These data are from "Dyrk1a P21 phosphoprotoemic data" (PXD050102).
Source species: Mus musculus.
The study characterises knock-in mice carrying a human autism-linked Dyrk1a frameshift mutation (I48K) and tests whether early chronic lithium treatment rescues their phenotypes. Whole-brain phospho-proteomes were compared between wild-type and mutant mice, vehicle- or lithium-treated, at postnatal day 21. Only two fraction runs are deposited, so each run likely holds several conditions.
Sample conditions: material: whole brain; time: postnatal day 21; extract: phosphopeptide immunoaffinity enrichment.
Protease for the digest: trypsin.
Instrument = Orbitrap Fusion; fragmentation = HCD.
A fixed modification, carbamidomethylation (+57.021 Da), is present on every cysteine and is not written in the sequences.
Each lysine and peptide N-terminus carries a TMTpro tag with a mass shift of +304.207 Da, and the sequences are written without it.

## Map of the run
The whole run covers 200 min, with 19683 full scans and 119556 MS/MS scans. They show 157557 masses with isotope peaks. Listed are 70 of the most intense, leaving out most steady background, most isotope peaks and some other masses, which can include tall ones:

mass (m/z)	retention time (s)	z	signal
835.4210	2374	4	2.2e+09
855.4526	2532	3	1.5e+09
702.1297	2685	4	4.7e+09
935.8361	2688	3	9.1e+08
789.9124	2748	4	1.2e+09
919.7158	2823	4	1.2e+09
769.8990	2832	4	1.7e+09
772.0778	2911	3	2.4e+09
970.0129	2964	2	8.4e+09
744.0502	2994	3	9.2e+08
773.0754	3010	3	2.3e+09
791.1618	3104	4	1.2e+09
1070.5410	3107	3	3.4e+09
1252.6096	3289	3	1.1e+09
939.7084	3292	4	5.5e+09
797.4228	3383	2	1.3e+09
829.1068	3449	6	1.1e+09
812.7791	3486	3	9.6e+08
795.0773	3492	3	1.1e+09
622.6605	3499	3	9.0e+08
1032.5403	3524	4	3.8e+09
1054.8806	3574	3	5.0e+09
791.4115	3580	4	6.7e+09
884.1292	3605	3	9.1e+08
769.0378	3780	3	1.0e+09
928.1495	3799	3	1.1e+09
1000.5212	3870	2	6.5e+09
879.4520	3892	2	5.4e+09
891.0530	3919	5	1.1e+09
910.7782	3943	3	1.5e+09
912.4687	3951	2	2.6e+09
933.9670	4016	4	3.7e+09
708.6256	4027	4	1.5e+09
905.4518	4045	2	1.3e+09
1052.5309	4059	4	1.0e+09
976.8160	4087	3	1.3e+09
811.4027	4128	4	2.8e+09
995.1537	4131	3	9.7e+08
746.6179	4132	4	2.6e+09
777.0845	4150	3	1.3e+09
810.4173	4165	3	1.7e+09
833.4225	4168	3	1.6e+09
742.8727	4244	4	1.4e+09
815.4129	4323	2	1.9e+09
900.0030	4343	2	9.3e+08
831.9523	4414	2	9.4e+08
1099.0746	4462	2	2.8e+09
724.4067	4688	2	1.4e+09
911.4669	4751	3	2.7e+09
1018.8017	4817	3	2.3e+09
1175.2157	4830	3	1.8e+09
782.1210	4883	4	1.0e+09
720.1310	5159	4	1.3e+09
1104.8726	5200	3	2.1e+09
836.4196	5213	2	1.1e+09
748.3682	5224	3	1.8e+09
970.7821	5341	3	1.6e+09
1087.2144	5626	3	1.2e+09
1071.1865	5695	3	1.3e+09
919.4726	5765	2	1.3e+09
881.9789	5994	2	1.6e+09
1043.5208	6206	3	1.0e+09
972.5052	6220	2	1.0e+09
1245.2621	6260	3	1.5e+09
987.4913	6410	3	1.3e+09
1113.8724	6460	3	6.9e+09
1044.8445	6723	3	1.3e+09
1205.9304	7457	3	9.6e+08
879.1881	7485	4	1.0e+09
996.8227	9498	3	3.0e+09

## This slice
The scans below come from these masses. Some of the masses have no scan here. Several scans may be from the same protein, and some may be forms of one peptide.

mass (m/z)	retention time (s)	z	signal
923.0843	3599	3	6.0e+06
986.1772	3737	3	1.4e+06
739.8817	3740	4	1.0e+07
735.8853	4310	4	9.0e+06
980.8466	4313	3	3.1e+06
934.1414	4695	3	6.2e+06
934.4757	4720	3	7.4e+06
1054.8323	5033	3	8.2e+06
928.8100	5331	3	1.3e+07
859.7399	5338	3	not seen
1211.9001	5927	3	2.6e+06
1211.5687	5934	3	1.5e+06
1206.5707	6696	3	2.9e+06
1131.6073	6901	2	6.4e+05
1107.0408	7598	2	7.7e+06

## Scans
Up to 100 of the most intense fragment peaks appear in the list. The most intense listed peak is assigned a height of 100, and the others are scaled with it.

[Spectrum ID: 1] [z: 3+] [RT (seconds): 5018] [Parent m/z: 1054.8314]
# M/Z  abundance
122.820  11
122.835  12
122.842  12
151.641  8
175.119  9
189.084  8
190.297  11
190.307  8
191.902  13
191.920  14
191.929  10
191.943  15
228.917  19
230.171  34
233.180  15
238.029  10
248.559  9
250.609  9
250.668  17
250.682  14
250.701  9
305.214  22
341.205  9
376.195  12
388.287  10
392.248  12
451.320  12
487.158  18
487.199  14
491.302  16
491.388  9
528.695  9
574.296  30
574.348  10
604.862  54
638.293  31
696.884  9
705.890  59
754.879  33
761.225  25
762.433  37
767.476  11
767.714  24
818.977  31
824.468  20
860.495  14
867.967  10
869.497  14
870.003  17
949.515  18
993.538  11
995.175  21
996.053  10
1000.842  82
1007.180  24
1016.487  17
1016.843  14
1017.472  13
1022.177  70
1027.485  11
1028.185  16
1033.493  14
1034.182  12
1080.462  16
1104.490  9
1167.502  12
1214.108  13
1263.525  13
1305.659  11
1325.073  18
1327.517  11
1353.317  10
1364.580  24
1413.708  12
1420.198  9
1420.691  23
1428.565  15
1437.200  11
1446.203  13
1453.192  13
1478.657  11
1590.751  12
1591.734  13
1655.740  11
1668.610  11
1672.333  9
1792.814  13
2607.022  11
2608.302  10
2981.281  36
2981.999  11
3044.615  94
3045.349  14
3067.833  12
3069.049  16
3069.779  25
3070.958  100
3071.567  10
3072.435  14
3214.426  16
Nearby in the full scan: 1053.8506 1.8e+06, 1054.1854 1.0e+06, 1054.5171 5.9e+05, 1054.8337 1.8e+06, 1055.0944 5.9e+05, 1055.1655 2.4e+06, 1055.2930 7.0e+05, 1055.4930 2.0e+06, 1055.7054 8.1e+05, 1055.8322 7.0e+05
Interpretation: SLS[Phospho]KSDSDLLTCSPTEDATM[Oxidation]GSR [possible, 60%]; SLSKS[Phospho]DSDLLTCSPTEDATM[Oxidation]GSR [unlikely, 30%]
Peak annotations, assuming the first: 175.12 y1; 305.21 cleaved tag; 392.25 b1; 574.30 y6-CH4SO; 574.35 b3-H3PO4; 604.86 b6-H3PO4^2+; 638.29 y6; 705.89 b8-H3PO4^2+; 754.88 b8^2+; 762.43 b9-H3PO4^2+; 818.98 b10-H3PO4^2+; 867.97 b10^2+; 869.50 b11-H3PO4^2+; 870.00 b11-H3PO4^2+ iso1; 949.52 b12-H3PO4^2+; 1022.18 p-H3PO4^3+; 1033.49 b13-NH3^2+; 1080.46 y10; 1167.50 y11; 1214.11 b17-H3PO4^2+; 1263.53 y12-CH4SO; 1327.52 y12; 1364.58 y13-CH4SO; 1428.57 y13; 1590.75 y15-CH4SO; 1792.81 y17-CH4SO

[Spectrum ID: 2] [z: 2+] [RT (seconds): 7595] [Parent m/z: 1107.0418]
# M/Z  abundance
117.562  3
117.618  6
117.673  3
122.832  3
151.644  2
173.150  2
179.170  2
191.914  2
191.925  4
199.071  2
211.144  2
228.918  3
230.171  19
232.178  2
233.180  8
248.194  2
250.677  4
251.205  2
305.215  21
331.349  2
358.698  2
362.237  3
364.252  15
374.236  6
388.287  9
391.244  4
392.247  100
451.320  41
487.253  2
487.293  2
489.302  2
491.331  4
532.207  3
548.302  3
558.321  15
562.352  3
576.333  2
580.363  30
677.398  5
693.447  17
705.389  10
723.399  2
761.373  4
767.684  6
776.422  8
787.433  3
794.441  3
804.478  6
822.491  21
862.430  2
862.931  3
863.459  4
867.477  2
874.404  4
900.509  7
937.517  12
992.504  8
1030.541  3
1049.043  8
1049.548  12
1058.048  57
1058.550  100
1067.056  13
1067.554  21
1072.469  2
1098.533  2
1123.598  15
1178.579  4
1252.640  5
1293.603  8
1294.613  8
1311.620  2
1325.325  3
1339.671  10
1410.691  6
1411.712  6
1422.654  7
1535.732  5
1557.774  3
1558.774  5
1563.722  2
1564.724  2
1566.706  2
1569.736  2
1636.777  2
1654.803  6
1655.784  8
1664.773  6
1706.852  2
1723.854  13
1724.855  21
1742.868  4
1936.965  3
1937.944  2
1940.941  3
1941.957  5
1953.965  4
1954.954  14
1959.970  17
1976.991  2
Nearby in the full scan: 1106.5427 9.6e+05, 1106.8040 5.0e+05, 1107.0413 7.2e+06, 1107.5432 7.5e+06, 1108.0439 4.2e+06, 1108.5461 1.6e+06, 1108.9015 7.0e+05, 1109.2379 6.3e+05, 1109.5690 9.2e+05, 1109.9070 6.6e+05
Interpretation: SPS[Phospho]FASEWDEIEK [confident, 99%]
Peak annotations: 305.22 cleaved tag; 364.25 a1; 392.25 b1; 451.32 y1; 489.30 b2; 558.32 b3-H3PO4; 562.35 y2-H2O; 580.36 y2; 693.45 y3; 705.39 b4-H3PO4; 776.42 b5-H3PO4; 804.48 y4-H2O; 822.49 y4; 862.43 y12-H3PO4^2+; 862.93 y12-H3PO4^2+ iso1; 863.46 b6-H3PO4; 874.40 b5; 937.52 y5; 992.50 b7-H3PO4; 1058.05 p-H3PO4^2+; 1058.55 p-H3PO4^2+ iso1; 1072.47 b7-H2O; 1098.53 p-NH3^2+; 1123.60 y6; 1178.58 b8-H3PO4; 1252.64 y7; 1293.60 b9-H3PO4; 1294.61 b9-H3PO4 iso1; 1339.67 y8; 1422.65 b10-H3PO4; 1535.73 b11-H3PO4; 1557.77 y10; 1558.77 y10 iso1; 1664.77 b12-H3PO4; 1723.85 y12-H3PO4; 1724.86 y12-H3PO4 iso1

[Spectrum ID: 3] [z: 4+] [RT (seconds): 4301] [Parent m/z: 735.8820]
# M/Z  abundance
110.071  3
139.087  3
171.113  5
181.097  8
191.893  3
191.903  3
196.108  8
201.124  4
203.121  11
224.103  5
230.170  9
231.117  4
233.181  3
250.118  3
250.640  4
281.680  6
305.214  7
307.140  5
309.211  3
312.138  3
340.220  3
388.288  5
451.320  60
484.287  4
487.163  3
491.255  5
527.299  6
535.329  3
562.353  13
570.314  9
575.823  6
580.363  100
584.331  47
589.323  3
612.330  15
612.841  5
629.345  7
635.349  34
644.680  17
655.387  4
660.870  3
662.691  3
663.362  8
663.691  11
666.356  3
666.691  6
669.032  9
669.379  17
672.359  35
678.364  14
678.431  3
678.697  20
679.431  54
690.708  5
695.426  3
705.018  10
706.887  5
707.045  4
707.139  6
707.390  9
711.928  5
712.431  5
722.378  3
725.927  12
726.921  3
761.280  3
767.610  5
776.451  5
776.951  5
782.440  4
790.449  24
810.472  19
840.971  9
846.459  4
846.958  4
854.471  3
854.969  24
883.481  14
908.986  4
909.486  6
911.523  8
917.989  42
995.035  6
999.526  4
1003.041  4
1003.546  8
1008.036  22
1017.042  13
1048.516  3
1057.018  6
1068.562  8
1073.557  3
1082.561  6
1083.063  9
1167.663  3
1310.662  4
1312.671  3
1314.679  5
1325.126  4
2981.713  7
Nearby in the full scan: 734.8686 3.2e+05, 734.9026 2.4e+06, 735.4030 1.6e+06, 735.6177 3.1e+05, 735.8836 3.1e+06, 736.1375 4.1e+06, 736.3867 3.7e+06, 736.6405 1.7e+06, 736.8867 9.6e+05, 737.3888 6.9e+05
Interpretation: RRPGPSPDGLLEEGS[Phospho]PTMVEK [confident, 99%]
Peak annotations: 171.11 internal GL; 203.12 internal MV-CO; 231.12 internal MV; 281.68 y2-H2O^2+; 305.21 cleaved tag; 309.21 b2^2+; 340.22 y3^2+; 451.32 y1; 484.29 b11^3+; 527.30 b12^3+; 562.35 y2-H2O; 570.31 b13^3+; 575.82 b8-NH3^2+; 580.36 y2; 584.33 b8^2+; 589.32 b14^3+; 612.84 b9^2+; 660.87 b10-NH3^2+; 669.38 b10^2+; 679.43 y3; 725.93 b11^2+; 790.45 b12^2+; 810.47 y4; 846.46 b13-NH3^2+; 846.96 b13-NH3^2+ iso1; 854.97 b13^2+; 883.48 b14^2+; 911.52 y5; 917.99 b15-H3PO4^2+; 1017.04 b17-H3PO4^2+; 1057.02 b17-H2O^2+; 1082.56 b18-H3PO4^2+; 1083.06 b18-H3PO4^2+ iso1; 1167.66 b8

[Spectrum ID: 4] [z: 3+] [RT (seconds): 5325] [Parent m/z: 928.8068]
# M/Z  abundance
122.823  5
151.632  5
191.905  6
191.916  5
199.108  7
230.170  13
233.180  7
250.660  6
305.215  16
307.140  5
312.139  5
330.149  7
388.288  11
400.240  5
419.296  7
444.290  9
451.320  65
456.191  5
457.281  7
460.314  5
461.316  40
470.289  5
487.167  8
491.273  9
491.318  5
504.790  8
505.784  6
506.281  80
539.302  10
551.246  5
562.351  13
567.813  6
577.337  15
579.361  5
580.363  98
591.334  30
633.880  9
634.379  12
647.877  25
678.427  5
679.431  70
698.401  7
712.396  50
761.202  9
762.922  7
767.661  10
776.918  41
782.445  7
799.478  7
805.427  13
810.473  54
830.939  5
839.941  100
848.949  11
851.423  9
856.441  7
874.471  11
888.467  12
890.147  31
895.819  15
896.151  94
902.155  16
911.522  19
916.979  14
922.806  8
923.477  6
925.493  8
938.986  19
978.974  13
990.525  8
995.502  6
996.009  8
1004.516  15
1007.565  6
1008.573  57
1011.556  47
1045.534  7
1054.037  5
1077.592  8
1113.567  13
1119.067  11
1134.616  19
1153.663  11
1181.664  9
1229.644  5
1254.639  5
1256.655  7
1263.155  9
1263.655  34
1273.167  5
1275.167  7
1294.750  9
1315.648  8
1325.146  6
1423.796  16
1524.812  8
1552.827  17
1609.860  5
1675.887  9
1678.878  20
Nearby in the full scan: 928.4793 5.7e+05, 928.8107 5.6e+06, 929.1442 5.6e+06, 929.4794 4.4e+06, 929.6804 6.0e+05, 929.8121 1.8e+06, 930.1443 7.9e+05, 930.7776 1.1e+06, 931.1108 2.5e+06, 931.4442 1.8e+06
Relative to scan 3, this peptide measures about 156.10 Da lighter. The peaks in common include that scan's y1, y2, y3, y4 and y5. Shifted by that mass, divided by the ion's charge: scan 3's b8 to 1011.56 (b7 here), b8^2+ to 506.28 (b7^2+ here), b10^2+ to 591.33 (b9^2+ here), b11^2+ to 647.88 (b10^2+ here), b12^2+ to 712.40 (b11^2+ here).
Interpretation: RPGPSPDGLLEEGS[Phospho]PTMVEK [confident, 99%]
Peak annotations: 199.11 internal PT; 305.22 cleaved tag; 312.14 internal PTM-H2O; 330.15 internal PTM; 400.24 b5^2+; 451.32 y1; 461.32 b1; 504.79 y6^2+; 506.28 b7^2+; 539.30 y7-H3PO4^2+; 551.25 internal PGPSPD; 562.35 y2-H2O; 567.81 y8-H3PO4^2+; 580.36 y2; 591.33 b9^2+; 647.88 b10^2+; 679.43 y3; 712.40 b11^2+; 776.92 b12^2+; 782.45 b5-NH3; 799.48 b5; 805.43 b13^2+; 810.47 y4; 839.94 b14-H3PO4^2+; 888.47 b15-H3PO4^2+; 896.15 p-H3PO4^3+; 911.52 y5; 922.81 p-H2O^3+; 938.99 b16-H3PO4^2+; 978.97 b16-H2O^2+; 1004.52 b17-H3PO4^2+; 1008.57 y6; 1011.56 b7; 1054.04 b18-H3PO4^2+; 1077.59 y7-H3PO4; 1113.57 y19-H3PO4^2+; 1134.62 y8-H3PO4; 1153.66 a9; 1181.66 b9; 1263.66 y9-H3PO4; 1294.75 b10; 1423.80 b11; 1552.83 b12; 1609.86 b13; 1675.89 y13-H3PO4; 1678.88 b14-H3PO4

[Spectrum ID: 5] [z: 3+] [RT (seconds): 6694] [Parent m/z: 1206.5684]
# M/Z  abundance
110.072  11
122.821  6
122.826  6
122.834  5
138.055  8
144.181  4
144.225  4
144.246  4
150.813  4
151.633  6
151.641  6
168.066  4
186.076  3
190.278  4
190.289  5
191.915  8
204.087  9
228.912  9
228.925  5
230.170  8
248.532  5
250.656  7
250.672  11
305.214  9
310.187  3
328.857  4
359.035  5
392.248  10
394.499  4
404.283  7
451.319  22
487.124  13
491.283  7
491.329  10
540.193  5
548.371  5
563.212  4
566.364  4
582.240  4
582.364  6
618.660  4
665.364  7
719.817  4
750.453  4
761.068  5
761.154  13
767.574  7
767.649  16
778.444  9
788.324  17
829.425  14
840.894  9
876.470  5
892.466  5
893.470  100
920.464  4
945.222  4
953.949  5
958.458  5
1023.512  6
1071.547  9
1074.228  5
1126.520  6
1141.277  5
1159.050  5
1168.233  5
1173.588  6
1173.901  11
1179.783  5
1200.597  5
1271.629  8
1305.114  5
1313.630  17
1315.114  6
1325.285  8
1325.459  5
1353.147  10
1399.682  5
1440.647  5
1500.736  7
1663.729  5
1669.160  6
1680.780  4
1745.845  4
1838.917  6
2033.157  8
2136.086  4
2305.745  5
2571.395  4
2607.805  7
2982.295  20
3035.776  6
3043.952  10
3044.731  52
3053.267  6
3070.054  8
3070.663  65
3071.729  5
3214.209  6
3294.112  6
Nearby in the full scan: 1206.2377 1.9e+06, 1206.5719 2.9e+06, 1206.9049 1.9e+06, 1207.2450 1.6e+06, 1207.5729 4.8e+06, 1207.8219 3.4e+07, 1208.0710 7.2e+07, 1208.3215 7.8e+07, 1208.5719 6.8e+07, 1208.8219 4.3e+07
Interpretation: SSWIDPPEEEHS[Phospho]PQLTQAELESCMK isolated at M+1 [probable, 90%]; SSWIDPPEEEHS[Phospho]PQ[Deamidated]LTQAELESCMK [unlikely, 10%]
Peak annotations, assuming the first: 110.07 imm H; 305.21 cleaved tag; 392.25 b1; 451.32 y1; 582.24 internal PPEEE; 582.36 y2; 665.36 b3; 750.45 a4; 778.44 b4; 829.43 y4; 840.89 b12-H3PO4^2+; 893.47 b5; 958.46 y5; 1071.55 y6; 1173.59 p-H3PO4^3+; 1200.60 y7; 1271.63 y8; 1313.63 y20-H3PO4^2+; 1399.68 y9; 1500.74 y10; 1680.78 b12-H3PO4; 1838.92 y13

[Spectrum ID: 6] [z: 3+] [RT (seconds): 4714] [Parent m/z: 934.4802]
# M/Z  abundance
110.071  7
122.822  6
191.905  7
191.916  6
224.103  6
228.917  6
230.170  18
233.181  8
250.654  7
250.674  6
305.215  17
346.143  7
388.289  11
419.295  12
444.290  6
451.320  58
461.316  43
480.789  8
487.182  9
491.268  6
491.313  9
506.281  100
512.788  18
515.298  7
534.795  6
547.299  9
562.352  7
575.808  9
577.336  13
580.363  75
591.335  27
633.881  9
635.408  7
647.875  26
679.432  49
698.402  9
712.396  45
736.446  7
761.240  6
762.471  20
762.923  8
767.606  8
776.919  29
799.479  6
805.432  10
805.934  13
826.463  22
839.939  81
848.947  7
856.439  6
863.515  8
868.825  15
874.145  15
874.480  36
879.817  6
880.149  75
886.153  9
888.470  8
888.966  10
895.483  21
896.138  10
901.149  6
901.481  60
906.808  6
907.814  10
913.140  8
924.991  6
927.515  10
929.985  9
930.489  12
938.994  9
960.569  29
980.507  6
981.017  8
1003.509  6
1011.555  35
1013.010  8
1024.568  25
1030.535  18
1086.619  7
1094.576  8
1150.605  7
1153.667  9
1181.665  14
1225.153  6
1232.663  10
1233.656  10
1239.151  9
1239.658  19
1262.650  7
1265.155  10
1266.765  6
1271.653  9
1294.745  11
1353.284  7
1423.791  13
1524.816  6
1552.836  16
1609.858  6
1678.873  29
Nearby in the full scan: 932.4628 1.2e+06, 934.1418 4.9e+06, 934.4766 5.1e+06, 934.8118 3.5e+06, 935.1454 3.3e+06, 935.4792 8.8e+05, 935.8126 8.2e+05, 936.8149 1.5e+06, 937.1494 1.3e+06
Interpretation: RPGPSPDGLLEEGS[Phospho]PTM[Oxidation]VEK isolated at M+1 [confident, 99%]
Peak annotations: 305.22 cleaved tag; 346.14 internal PTM[Oxidation]; 451.32 y1; 461.32 b1; 480.79 y6-CH4SO^2+; 506.28 b7^2+; 512.79 y6^2+; 534.80 b8^2+; 547.30 y7-H3PO4^2+; 562.35 y2-H2O; 575.81 y8-H3PO4^2+; 580.36 y2; 591.34 b9^2+; 647.88 b10^2+; 679.43 y3; 712.40 b11^2+; 762.47 y4-CH4SO; 776.92 b12^2+; 799.48 b5; 805.43 b13^2+; 805.93 b13^2+ iso1; 826.46 y4; 839.94 b14-H3PO4^2+; 863.52 y5-CH4SO; 888.47 b15-H3PO4^2+; 888.97 b15-H3PO4^2+ iso1; 901.48 p-H3PO4^3+; 927.52 y5; 938.99 b16-H3PO4^2+; 960.57 y6-CH4SO; 1011.56 b7; 1024.57 y6; 1150.61 y8-H3PO4; 1153.67 a9; 1181.67 b9; 1294.75 b10; 1423.79 b11; 1552.84 b12; 1609.86 b13; 1678.87 b14-H3PO4

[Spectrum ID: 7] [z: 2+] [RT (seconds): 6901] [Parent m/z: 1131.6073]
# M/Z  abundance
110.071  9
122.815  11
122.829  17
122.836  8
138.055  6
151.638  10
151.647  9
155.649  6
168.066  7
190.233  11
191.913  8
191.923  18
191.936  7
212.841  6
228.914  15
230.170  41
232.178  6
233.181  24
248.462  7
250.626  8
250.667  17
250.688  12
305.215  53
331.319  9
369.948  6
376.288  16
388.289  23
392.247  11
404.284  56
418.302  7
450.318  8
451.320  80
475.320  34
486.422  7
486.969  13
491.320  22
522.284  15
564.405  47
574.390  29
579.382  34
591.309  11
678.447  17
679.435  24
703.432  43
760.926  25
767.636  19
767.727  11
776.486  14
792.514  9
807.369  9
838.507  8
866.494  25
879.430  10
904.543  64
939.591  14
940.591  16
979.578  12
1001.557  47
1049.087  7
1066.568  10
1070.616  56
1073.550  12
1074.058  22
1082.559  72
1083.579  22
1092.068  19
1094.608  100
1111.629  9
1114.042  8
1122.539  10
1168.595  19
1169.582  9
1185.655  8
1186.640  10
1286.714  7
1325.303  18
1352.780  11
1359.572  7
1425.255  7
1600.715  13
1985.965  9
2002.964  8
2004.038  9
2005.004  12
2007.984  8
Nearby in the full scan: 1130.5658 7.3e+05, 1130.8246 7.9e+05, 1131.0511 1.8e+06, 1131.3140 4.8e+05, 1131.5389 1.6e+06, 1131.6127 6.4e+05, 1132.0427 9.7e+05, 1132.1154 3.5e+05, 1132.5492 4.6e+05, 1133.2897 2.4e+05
Interpretation: VAVEYLDPS[Phospho]PEVQK [confident, 99%]
Peak annotations: 305.22 cleaved tag; 376.29 a1; 404.28 b1; 451.32 y1; 475.32 b2; 574.39 b3; 579.38 y2; 678.45 y3; 703.43 b4; 866.49 b5; 904.54 y5; 979.58 b6; 1070.62 y7-H3PO4; 1094.61 b7; 1168.60 y7; 1185.66 y8-H3PO4

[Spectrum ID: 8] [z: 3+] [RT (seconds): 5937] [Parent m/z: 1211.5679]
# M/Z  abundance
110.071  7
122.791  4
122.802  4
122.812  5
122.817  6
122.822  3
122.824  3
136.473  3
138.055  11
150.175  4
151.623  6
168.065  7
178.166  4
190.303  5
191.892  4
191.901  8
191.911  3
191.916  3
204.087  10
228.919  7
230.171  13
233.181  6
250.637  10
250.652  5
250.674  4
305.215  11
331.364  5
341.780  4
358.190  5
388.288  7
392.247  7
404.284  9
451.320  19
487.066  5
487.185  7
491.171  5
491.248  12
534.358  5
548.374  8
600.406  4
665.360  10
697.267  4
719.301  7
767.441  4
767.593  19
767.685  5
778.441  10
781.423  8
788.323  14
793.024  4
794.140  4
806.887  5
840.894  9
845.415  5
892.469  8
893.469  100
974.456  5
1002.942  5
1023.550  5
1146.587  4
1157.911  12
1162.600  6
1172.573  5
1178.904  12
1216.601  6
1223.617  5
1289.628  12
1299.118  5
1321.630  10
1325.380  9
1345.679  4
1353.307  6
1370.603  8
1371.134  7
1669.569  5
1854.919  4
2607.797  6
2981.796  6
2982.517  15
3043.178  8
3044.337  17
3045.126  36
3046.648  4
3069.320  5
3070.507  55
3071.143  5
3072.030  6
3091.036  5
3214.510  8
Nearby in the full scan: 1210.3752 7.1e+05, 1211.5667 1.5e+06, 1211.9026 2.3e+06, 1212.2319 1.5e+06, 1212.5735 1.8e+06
Interpretation: SSWIDPPEEEHS[Phospho]PQLTQAELESCM[Oxidation]K [probable, 90%]
Peak annotations: 110.07 imm H; 305.22 cleaved tag; 392.25 b1; 451.32 y1; 534.36 y2-CH4SO; 665.36 b3; 719.30 internal PPEEEH; 778.44 b4; 781.42 y4-CH4SO; 806.89 y11-NH3^2+; 840.89 b12-H3PO4^2+; 845.42 y4; 893.47 b5; 974.46 y5; 1002.94 y14-NH3^2+; 1023.55 y6-CH4SO; 1178.90 p-H3PO4^3+; 1216.60 b8; 1321.63 y20-H3PO4^2+; 1345.68 b9; 1370.60 y20^2+; 1854.92 y13

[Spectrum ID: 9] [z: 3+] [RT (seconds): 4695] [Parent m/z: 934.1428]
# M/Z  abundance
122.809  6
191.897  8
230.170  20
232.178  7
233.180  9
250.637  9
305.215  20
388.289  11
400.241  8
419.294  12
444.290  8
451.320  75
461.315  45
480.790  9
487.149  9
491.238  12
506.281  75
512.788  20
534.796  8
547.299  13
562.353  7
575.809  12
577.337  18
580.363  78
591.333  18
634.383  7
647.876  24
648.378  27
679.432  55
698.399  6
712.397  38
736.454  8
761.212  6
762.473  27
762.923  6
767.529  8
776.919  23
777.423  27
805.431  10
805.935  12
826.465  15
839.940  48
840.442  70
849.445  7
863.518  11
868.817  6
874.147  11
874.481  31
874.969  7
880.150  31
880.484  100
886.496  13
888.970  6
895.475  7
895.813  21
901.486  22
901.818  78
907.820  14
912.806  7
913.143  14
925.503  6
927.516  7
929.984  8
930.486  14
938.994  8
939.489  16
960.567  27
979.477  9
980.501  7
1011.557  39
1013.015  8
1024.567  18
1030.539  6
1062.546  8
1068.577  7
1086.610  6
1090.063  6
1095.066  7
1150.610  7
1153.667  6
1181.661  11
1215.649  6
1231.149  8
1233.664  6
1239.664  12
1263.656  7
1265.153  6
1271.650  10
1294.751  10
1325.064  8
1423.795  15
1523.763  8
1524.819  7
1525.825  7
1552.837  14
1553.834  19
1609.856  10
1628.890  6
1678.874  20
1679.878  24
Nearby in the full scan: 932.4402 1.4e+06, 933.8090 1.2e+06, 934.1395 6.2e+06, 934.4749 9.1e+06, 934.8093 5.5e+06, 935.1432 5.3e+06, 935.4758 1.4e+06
Compared with scan 4, the neutral mass is about 16.01 Da heavier. The peaks in common include that scan's b11^2+, b12, b12^2+, b13, b13^2+, y1, y2 and y3. Shifted by that mass, divided by the ion's charge: that scan's y4 to 826.47, y5 to 927.52, y6 to 1024.57, y6^2+ to 512.79.
Interpretation: RPGPSPDGLLEEGS[Phospho]PTM[Oxidation]VEK [confident, 99%]
Peak annotations: 305.22 cleaved tag; 400.24 b5^2+; 451.32 y1; 461.32 b1; 480.79 y6-CH4SO^2+; 506.28 b7^2+; 512.79 y6^2+; 534.80 b8^2+; 547.30 y7-H3PO4^2+; 562.35 y2-H2O; 575.81 y8-H3PO4^2+; 580.36 y2; 591.33 b9^2+; 647.88 b10^2+; 648.38 b10^2+ iso1; 679.43 y3; 712.40 b11^2+; 762.47 y4-CH4SO; 776.92 b12^2+; 777.42 b12^2+ iso1; 805.43 b13^2+; 805.94 b13^2+ iso1; 826.47 y4; 839.94 b14-H3PO4^2+; 840.44 b14-H3PO4^2+ iso1; 863.52 y5-CH4SO; 901.49 p-H3PO4^3+; 912.81 p-CH4SO^3+; 913.14 p-CH4SO^3+ iso1; 927.52 y5; 938.99 b16-H3PO4^2+; 939.49 b16-H3PO4^2+ iso1; 960.57 y6-CH4SO; 1011.56 b7; 1024.57 y6; 1068.58 b8; 1150.61 y8-H3PO4; 1153.67 a9; 1181.66 b9; 1294.75 b10; 1423.80 b11; 1552.84 b12; 1553.83 b12 iso1; 1609.86 b13; 1678.87 b14-H3PO4; 1679.88 b14-H3PO4 iso1

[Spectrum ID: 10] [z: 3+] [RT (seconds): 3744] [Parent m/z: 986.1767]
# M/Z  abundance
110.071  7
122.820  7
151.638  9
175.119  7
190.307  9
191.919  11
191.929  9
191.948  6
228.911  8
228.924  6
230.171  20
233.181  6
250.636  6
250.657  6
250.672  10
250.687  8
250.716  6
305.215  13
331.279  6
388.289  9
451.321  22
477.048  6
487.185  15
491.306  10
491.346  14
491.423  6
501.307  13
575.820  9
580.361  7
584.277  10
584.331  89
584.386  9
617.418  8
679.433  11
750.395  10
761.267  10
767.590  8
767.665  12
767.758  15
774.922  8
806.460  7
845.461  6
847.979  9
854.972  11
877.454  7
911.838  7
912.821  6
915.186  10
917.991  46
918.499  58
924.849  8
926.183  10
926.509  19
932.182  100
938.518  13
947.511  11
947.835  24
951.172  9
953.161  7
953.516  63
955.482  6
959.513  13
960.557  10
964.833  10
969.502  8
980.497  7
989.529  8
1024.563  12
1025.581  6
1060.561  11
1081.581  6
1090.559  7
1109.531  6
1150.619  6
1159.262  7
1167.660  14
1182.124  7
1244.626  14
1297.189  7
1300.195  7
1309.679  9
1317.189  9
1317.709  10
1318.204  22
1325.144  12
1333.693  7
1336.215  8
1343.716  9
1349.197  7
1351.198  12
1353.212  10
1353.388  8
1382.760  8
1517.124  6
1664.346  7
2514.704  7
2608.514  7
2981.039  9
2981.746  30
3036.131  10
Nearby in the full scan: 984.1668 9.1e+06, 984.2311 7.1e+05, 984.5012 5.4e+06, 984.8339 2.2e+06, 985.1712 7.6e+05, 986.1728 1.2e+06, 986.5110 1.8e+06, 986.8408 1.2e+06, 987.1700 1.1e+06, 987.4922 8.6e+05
Compared with scan 3, the neutral mass is about 16.01 Da heavier. Recurring here: scan 3's b8, b8^2+, b13^2+, y1, y2 and y3.
Interpretation: RRPGPSPDGLLEEGS[Phospho]PTM[Oxidation]VEK [probable, 90%]
Peak annotations: 305.22 cleaved tag; 451.32 y1; 575.82 b8-NH3^2+; 580.36 y2; 584.33 b8^2+; 617.42 b2; 679.43 y3; 854.97 b13^2+; 917.99 b15-H3PO4^2+; 918.50 b15-H3PO4^2+ iso1; 953.52 p-H3PO4^3+; 980.50 p-NH3^3+; 1024.56 y6; 1090.56 b18-H3PO4^2+; 1150.62 b8-NH3; 1167.66 b8

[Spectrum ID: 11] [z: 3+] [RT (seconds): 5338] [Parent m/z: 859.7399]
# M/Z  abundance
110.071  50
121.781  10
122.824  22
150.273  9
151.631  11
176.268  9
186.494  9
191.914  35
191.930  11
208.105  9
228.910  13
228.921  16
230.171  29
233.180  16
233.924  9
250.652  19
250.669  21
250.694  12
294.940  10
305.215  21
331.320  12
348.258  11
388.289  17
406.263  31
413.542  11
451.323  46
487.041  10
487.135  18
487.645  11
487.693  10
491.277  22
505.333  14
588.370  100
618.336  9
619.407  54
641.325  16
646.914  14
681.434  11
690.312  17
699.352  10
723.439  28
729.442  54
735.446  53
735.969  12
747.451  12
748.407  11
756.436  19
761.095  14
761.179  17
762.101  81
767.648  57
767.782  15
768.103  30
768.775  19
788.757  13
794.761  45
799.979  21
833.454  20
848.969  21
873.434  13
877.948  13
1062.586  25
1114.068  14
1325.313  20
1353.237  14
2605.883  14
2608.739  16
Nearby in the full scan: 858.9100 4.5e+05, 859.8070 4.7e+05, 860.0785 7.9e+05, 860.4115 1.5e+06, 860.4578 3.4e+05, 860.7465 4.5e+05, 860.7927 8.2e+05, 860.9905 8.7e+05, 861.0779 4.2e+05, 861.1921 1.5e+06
Interpretation: unknown

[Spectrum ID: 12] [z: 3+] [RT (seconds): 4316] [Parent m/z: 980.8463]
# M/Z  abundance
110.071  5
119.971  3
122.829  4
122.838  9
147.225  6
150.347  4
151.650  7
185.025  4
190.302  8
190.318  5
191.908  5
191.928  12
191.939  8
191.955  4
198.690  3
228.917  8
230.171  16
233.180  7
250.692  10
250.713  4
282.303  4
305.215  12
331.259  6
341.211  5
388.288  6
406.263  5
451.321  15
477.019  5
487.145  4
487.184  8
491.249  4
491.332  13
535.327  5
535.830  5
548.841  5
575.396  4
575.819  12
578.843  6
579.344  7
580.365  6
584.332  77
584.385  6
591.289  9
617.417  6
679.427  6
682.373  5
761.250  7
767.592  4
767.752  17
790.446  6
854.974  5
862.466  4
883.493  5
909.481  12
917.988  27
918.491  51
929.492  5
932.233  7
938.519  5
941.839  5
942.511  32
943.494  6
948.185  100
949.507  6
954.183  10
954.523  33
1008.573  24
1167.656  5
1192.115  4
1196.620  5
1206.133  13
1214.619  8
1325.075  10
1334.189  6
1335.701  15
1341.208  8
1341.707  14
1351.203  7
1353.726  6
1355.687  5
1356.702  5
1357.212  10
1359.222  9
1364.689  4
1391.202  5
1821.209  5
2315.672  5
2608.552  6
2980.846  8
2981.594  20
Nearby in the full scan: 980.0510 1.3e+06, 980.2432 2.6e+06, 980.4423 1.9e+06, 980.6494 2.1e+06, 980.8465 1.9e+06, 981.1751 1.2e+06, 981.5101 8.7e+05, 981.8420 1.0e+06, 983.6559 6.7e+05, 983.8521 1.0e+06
Same neutral mass as scan 3, in a different charge state and at about the same time. Recurring here: that scan's b8, b8^2+, b12^2+, b13^2+, b14^2+, y1, y2 and y3.
Interpretation: RRPGPSPDGLLEEGS[Phospho]PTMVEK [probable, 90%]
Peak annotations: 305.22 cleaved tag; 451.32 y1; 575.82 b8-NH3^2+; 580.37 y2; 584.33 b8^2+; 617.42 b2; 679.43 y3; 790.45 b12^2+; 854.97 b13^2+; 883.49 b14^2+; 917.99 b15-H3PO4^2+; 918.49 b15-H3PO4^2+ iso1; 948.19 p-H3PO4^3+; 1008.57 y6; 1167.66 b8; 1196.62 b20-H3PO4^2+

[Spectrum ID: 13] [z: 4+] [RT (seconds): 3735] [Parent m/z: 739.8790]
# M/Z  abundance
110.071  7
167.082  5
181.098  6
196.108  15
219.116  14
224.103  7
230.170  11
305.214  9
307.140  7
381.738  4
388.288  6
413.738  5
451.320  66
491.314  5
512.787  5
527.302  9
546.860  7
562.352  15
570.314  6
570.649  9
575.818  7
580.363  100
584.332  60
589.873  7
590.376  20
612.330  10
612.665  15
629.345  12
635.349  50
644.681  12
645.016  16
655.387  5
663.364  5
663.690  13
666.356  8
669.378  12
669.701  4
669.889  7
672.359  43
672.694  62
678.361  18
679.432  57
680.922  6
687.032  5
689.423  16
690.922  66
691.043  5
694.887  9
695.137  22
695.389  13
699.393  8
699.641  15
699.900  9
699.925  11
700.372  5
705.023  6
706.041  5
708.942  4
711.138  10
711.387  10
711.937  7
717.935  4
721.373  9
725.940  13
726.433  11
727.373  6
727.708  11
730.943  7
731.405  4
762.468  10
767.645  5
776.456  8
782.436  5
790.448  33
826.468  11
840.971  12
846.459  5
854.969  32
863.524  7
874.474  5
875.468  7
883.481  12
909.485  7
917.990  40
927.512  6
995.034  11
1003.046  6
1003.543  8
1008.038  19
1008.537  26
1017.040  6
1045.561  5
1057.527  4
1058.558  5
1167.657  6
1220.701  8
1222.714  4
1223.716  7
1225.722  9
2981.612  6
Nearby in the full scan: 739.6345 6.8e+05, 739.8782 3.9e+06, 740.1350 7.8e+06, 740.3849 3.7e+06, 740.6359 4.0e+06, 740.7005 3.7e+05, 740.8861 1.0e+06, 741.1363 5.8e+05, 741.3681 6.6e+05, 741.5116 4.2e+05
The same neutral mass as scan 10, in a different charge state and at about the same time. Shared peaks include scan 10's b8, b8^2+, b13^2+, y1, y2 and y3.
Interpretation: RRPGPSPDGLLEEGS[Phospho]PTM[Oxidation]VEK [confident, 99%]
Peak annotations: 305.21 cleaved tag; 381.74 y4-CH4SO^2+; 413.74 y4^2+; 451.32 y1; 512.79 y6^2+; 527.30 b12^3+; 562.35 y2-H2O; 570.31 b13^3+; 570.65 b13^3+ iso1; 575.82 b8-NH3^2+; 580.36 y2; 584.33 b8^2+; 669.38 b10^2+; 679.43 y3; 762.47 y4-CH4SO; 790.45 b12^2+; 826.47 y4; 846.46 b13-NH3^2+; 854.97 b13^2+; 874.47 b14-H2O^2+; 883.48 b14^2+; 917.99 b15-H3PO4^2+; 927.51 y5; 1017.04 b17-H3PO4^2+; 1167.66 b8

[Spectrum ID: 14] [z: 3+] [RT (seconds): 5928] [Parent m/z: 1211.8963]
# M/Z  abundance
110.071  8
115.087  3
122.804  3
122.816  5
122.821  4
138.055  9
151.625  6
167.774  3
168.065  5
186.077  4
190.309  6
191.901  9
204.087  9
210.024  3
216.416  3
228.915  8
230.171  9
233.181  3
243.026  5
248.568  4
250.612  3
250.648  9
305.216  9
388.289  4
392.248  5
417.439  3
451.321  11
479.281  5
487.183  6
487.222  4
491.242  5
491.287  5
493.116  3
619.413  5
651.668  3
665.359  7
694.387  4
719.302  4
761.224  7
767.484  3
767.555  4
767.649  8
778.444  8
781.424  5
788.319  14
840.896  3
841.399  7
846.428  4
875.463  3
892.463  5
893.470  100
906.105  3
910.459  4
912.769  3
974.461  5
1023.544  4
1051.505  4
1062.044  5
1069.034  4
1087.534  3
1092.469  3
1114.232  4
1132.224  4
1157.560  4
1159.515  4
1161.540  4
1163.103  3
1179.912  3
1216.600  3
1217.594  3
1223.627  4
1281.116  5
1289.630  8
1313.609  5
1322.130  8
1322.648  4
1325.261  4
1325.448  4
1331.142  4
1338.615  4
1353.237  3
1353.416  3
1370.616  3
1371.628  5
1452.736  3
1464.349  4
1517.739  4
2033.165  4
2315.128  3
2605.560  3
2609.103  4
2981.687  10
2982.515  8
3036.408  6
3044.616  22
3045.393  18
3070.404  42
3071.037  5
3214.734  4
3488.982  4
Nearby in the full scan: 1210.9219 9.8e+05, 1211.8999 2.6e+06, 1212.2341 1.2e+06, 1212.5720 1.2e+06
Interpretation: SSWIDPPEEEHS[Phospho]PQLTQAELESCM[Oxidation]K isolated at M+1 [likely, 80%]; SSWIDPPEEEHS[Phospho]PQLTQ[Deamidated]AELESCM[Oxidation]K [unlikely, 10%]
Peak annotations, assuming the first: 110.07 imm H; 305.22 cleaved tag; 392.25 b1; 451.32 y1; 479.28 b2; 665.36 b3; 694.39 y3-CH4SO; 719.30 internal PPEEEH; 778.44 b4; 781.42 y4-CH4SO; 840.90 b12-H3PO4^2+; 841.40 b12-H3PO4^2+ iso1; 875.46 b5-H2O; 893.47 b5; 910.46 y5-CH4SO; 974.46 y5; 1023.54 y6-CH4SO; 1223.63 y8-CH4SO; 1338.62 y20-CH4SO^2+; 1370.62 y20^2+; 1452.74 y10-CH4SO

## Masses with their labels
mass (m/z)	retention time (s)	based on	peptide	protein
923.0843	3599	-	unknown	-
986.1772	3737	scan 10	RRPGPSPDGLLEEGS[Phospho]PTM[Oxidation]VEK	Ano8
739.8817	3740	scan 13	RRPGPSPDGLLEEGS[Phospho]PTM[Oxidation]VEK	Ano8
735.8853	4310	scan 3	RRPGPSPDGLLEEGS[Phospho]PTMVEK	Ano8
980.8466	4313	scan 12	RRPGPSPDGLLEEGS[Phospho]PTMVEK	Ano8
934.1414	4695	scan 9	RPGPSPDGLLEEGS[Phospho]PTM[Oxidation]VEK	Ano8
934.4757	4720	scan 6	RPGPSPDGLLEEGS[Phospho]PTM[Oxidation]VEK isolated at M+1	Ano8
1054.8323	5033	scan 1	SLS[Phospho]KSDSDLLTCSPTEDATM[Oxidation]GSR (site uncertain)	Anks1a
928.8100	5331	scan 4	RPGPSPDGLLEEGS[Phospho]PTMVEK	Ano8
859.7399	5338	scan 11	unknown	-
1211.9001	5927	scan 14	SSWIDPPEEEHS[Phospho]PQLTQAELESCM[Oxidation]K isolated at M+1 (uncertain)	Ano8
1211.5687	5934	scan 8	SSWIDPPEEEHS[Phospho]PQLTQAELESCM[Oxidation]K	Ano8
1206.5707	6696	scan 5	SSWIDPPEEEHS[Phospho]PQLTQAELESCMK isolated at M+1	Ano8
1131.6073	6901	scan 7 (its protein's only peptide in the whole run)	VAVEYLDPS[Phospho]PEVQK	Bub3 (rests on one peptide)
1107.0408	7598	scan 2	SPS[Phospho]FASEWDEIEK	Anks1a

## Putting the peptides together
- Scans 1 and 2: 2 peptides of Ankyrin repeat and SAM domain-containing protein 1A (Anks1a, P59672). These scans cover residues 638-660 and 677-689 of its 1150 residues.
- Scans 3, 4, 5, 6, 8, 9, 10, 12, 13 and 14: 3 peptides of Anoctamin-8 (Ano8, Q6PB70). These scans cover residues 623-643 and 710-734 of its 1060 residues.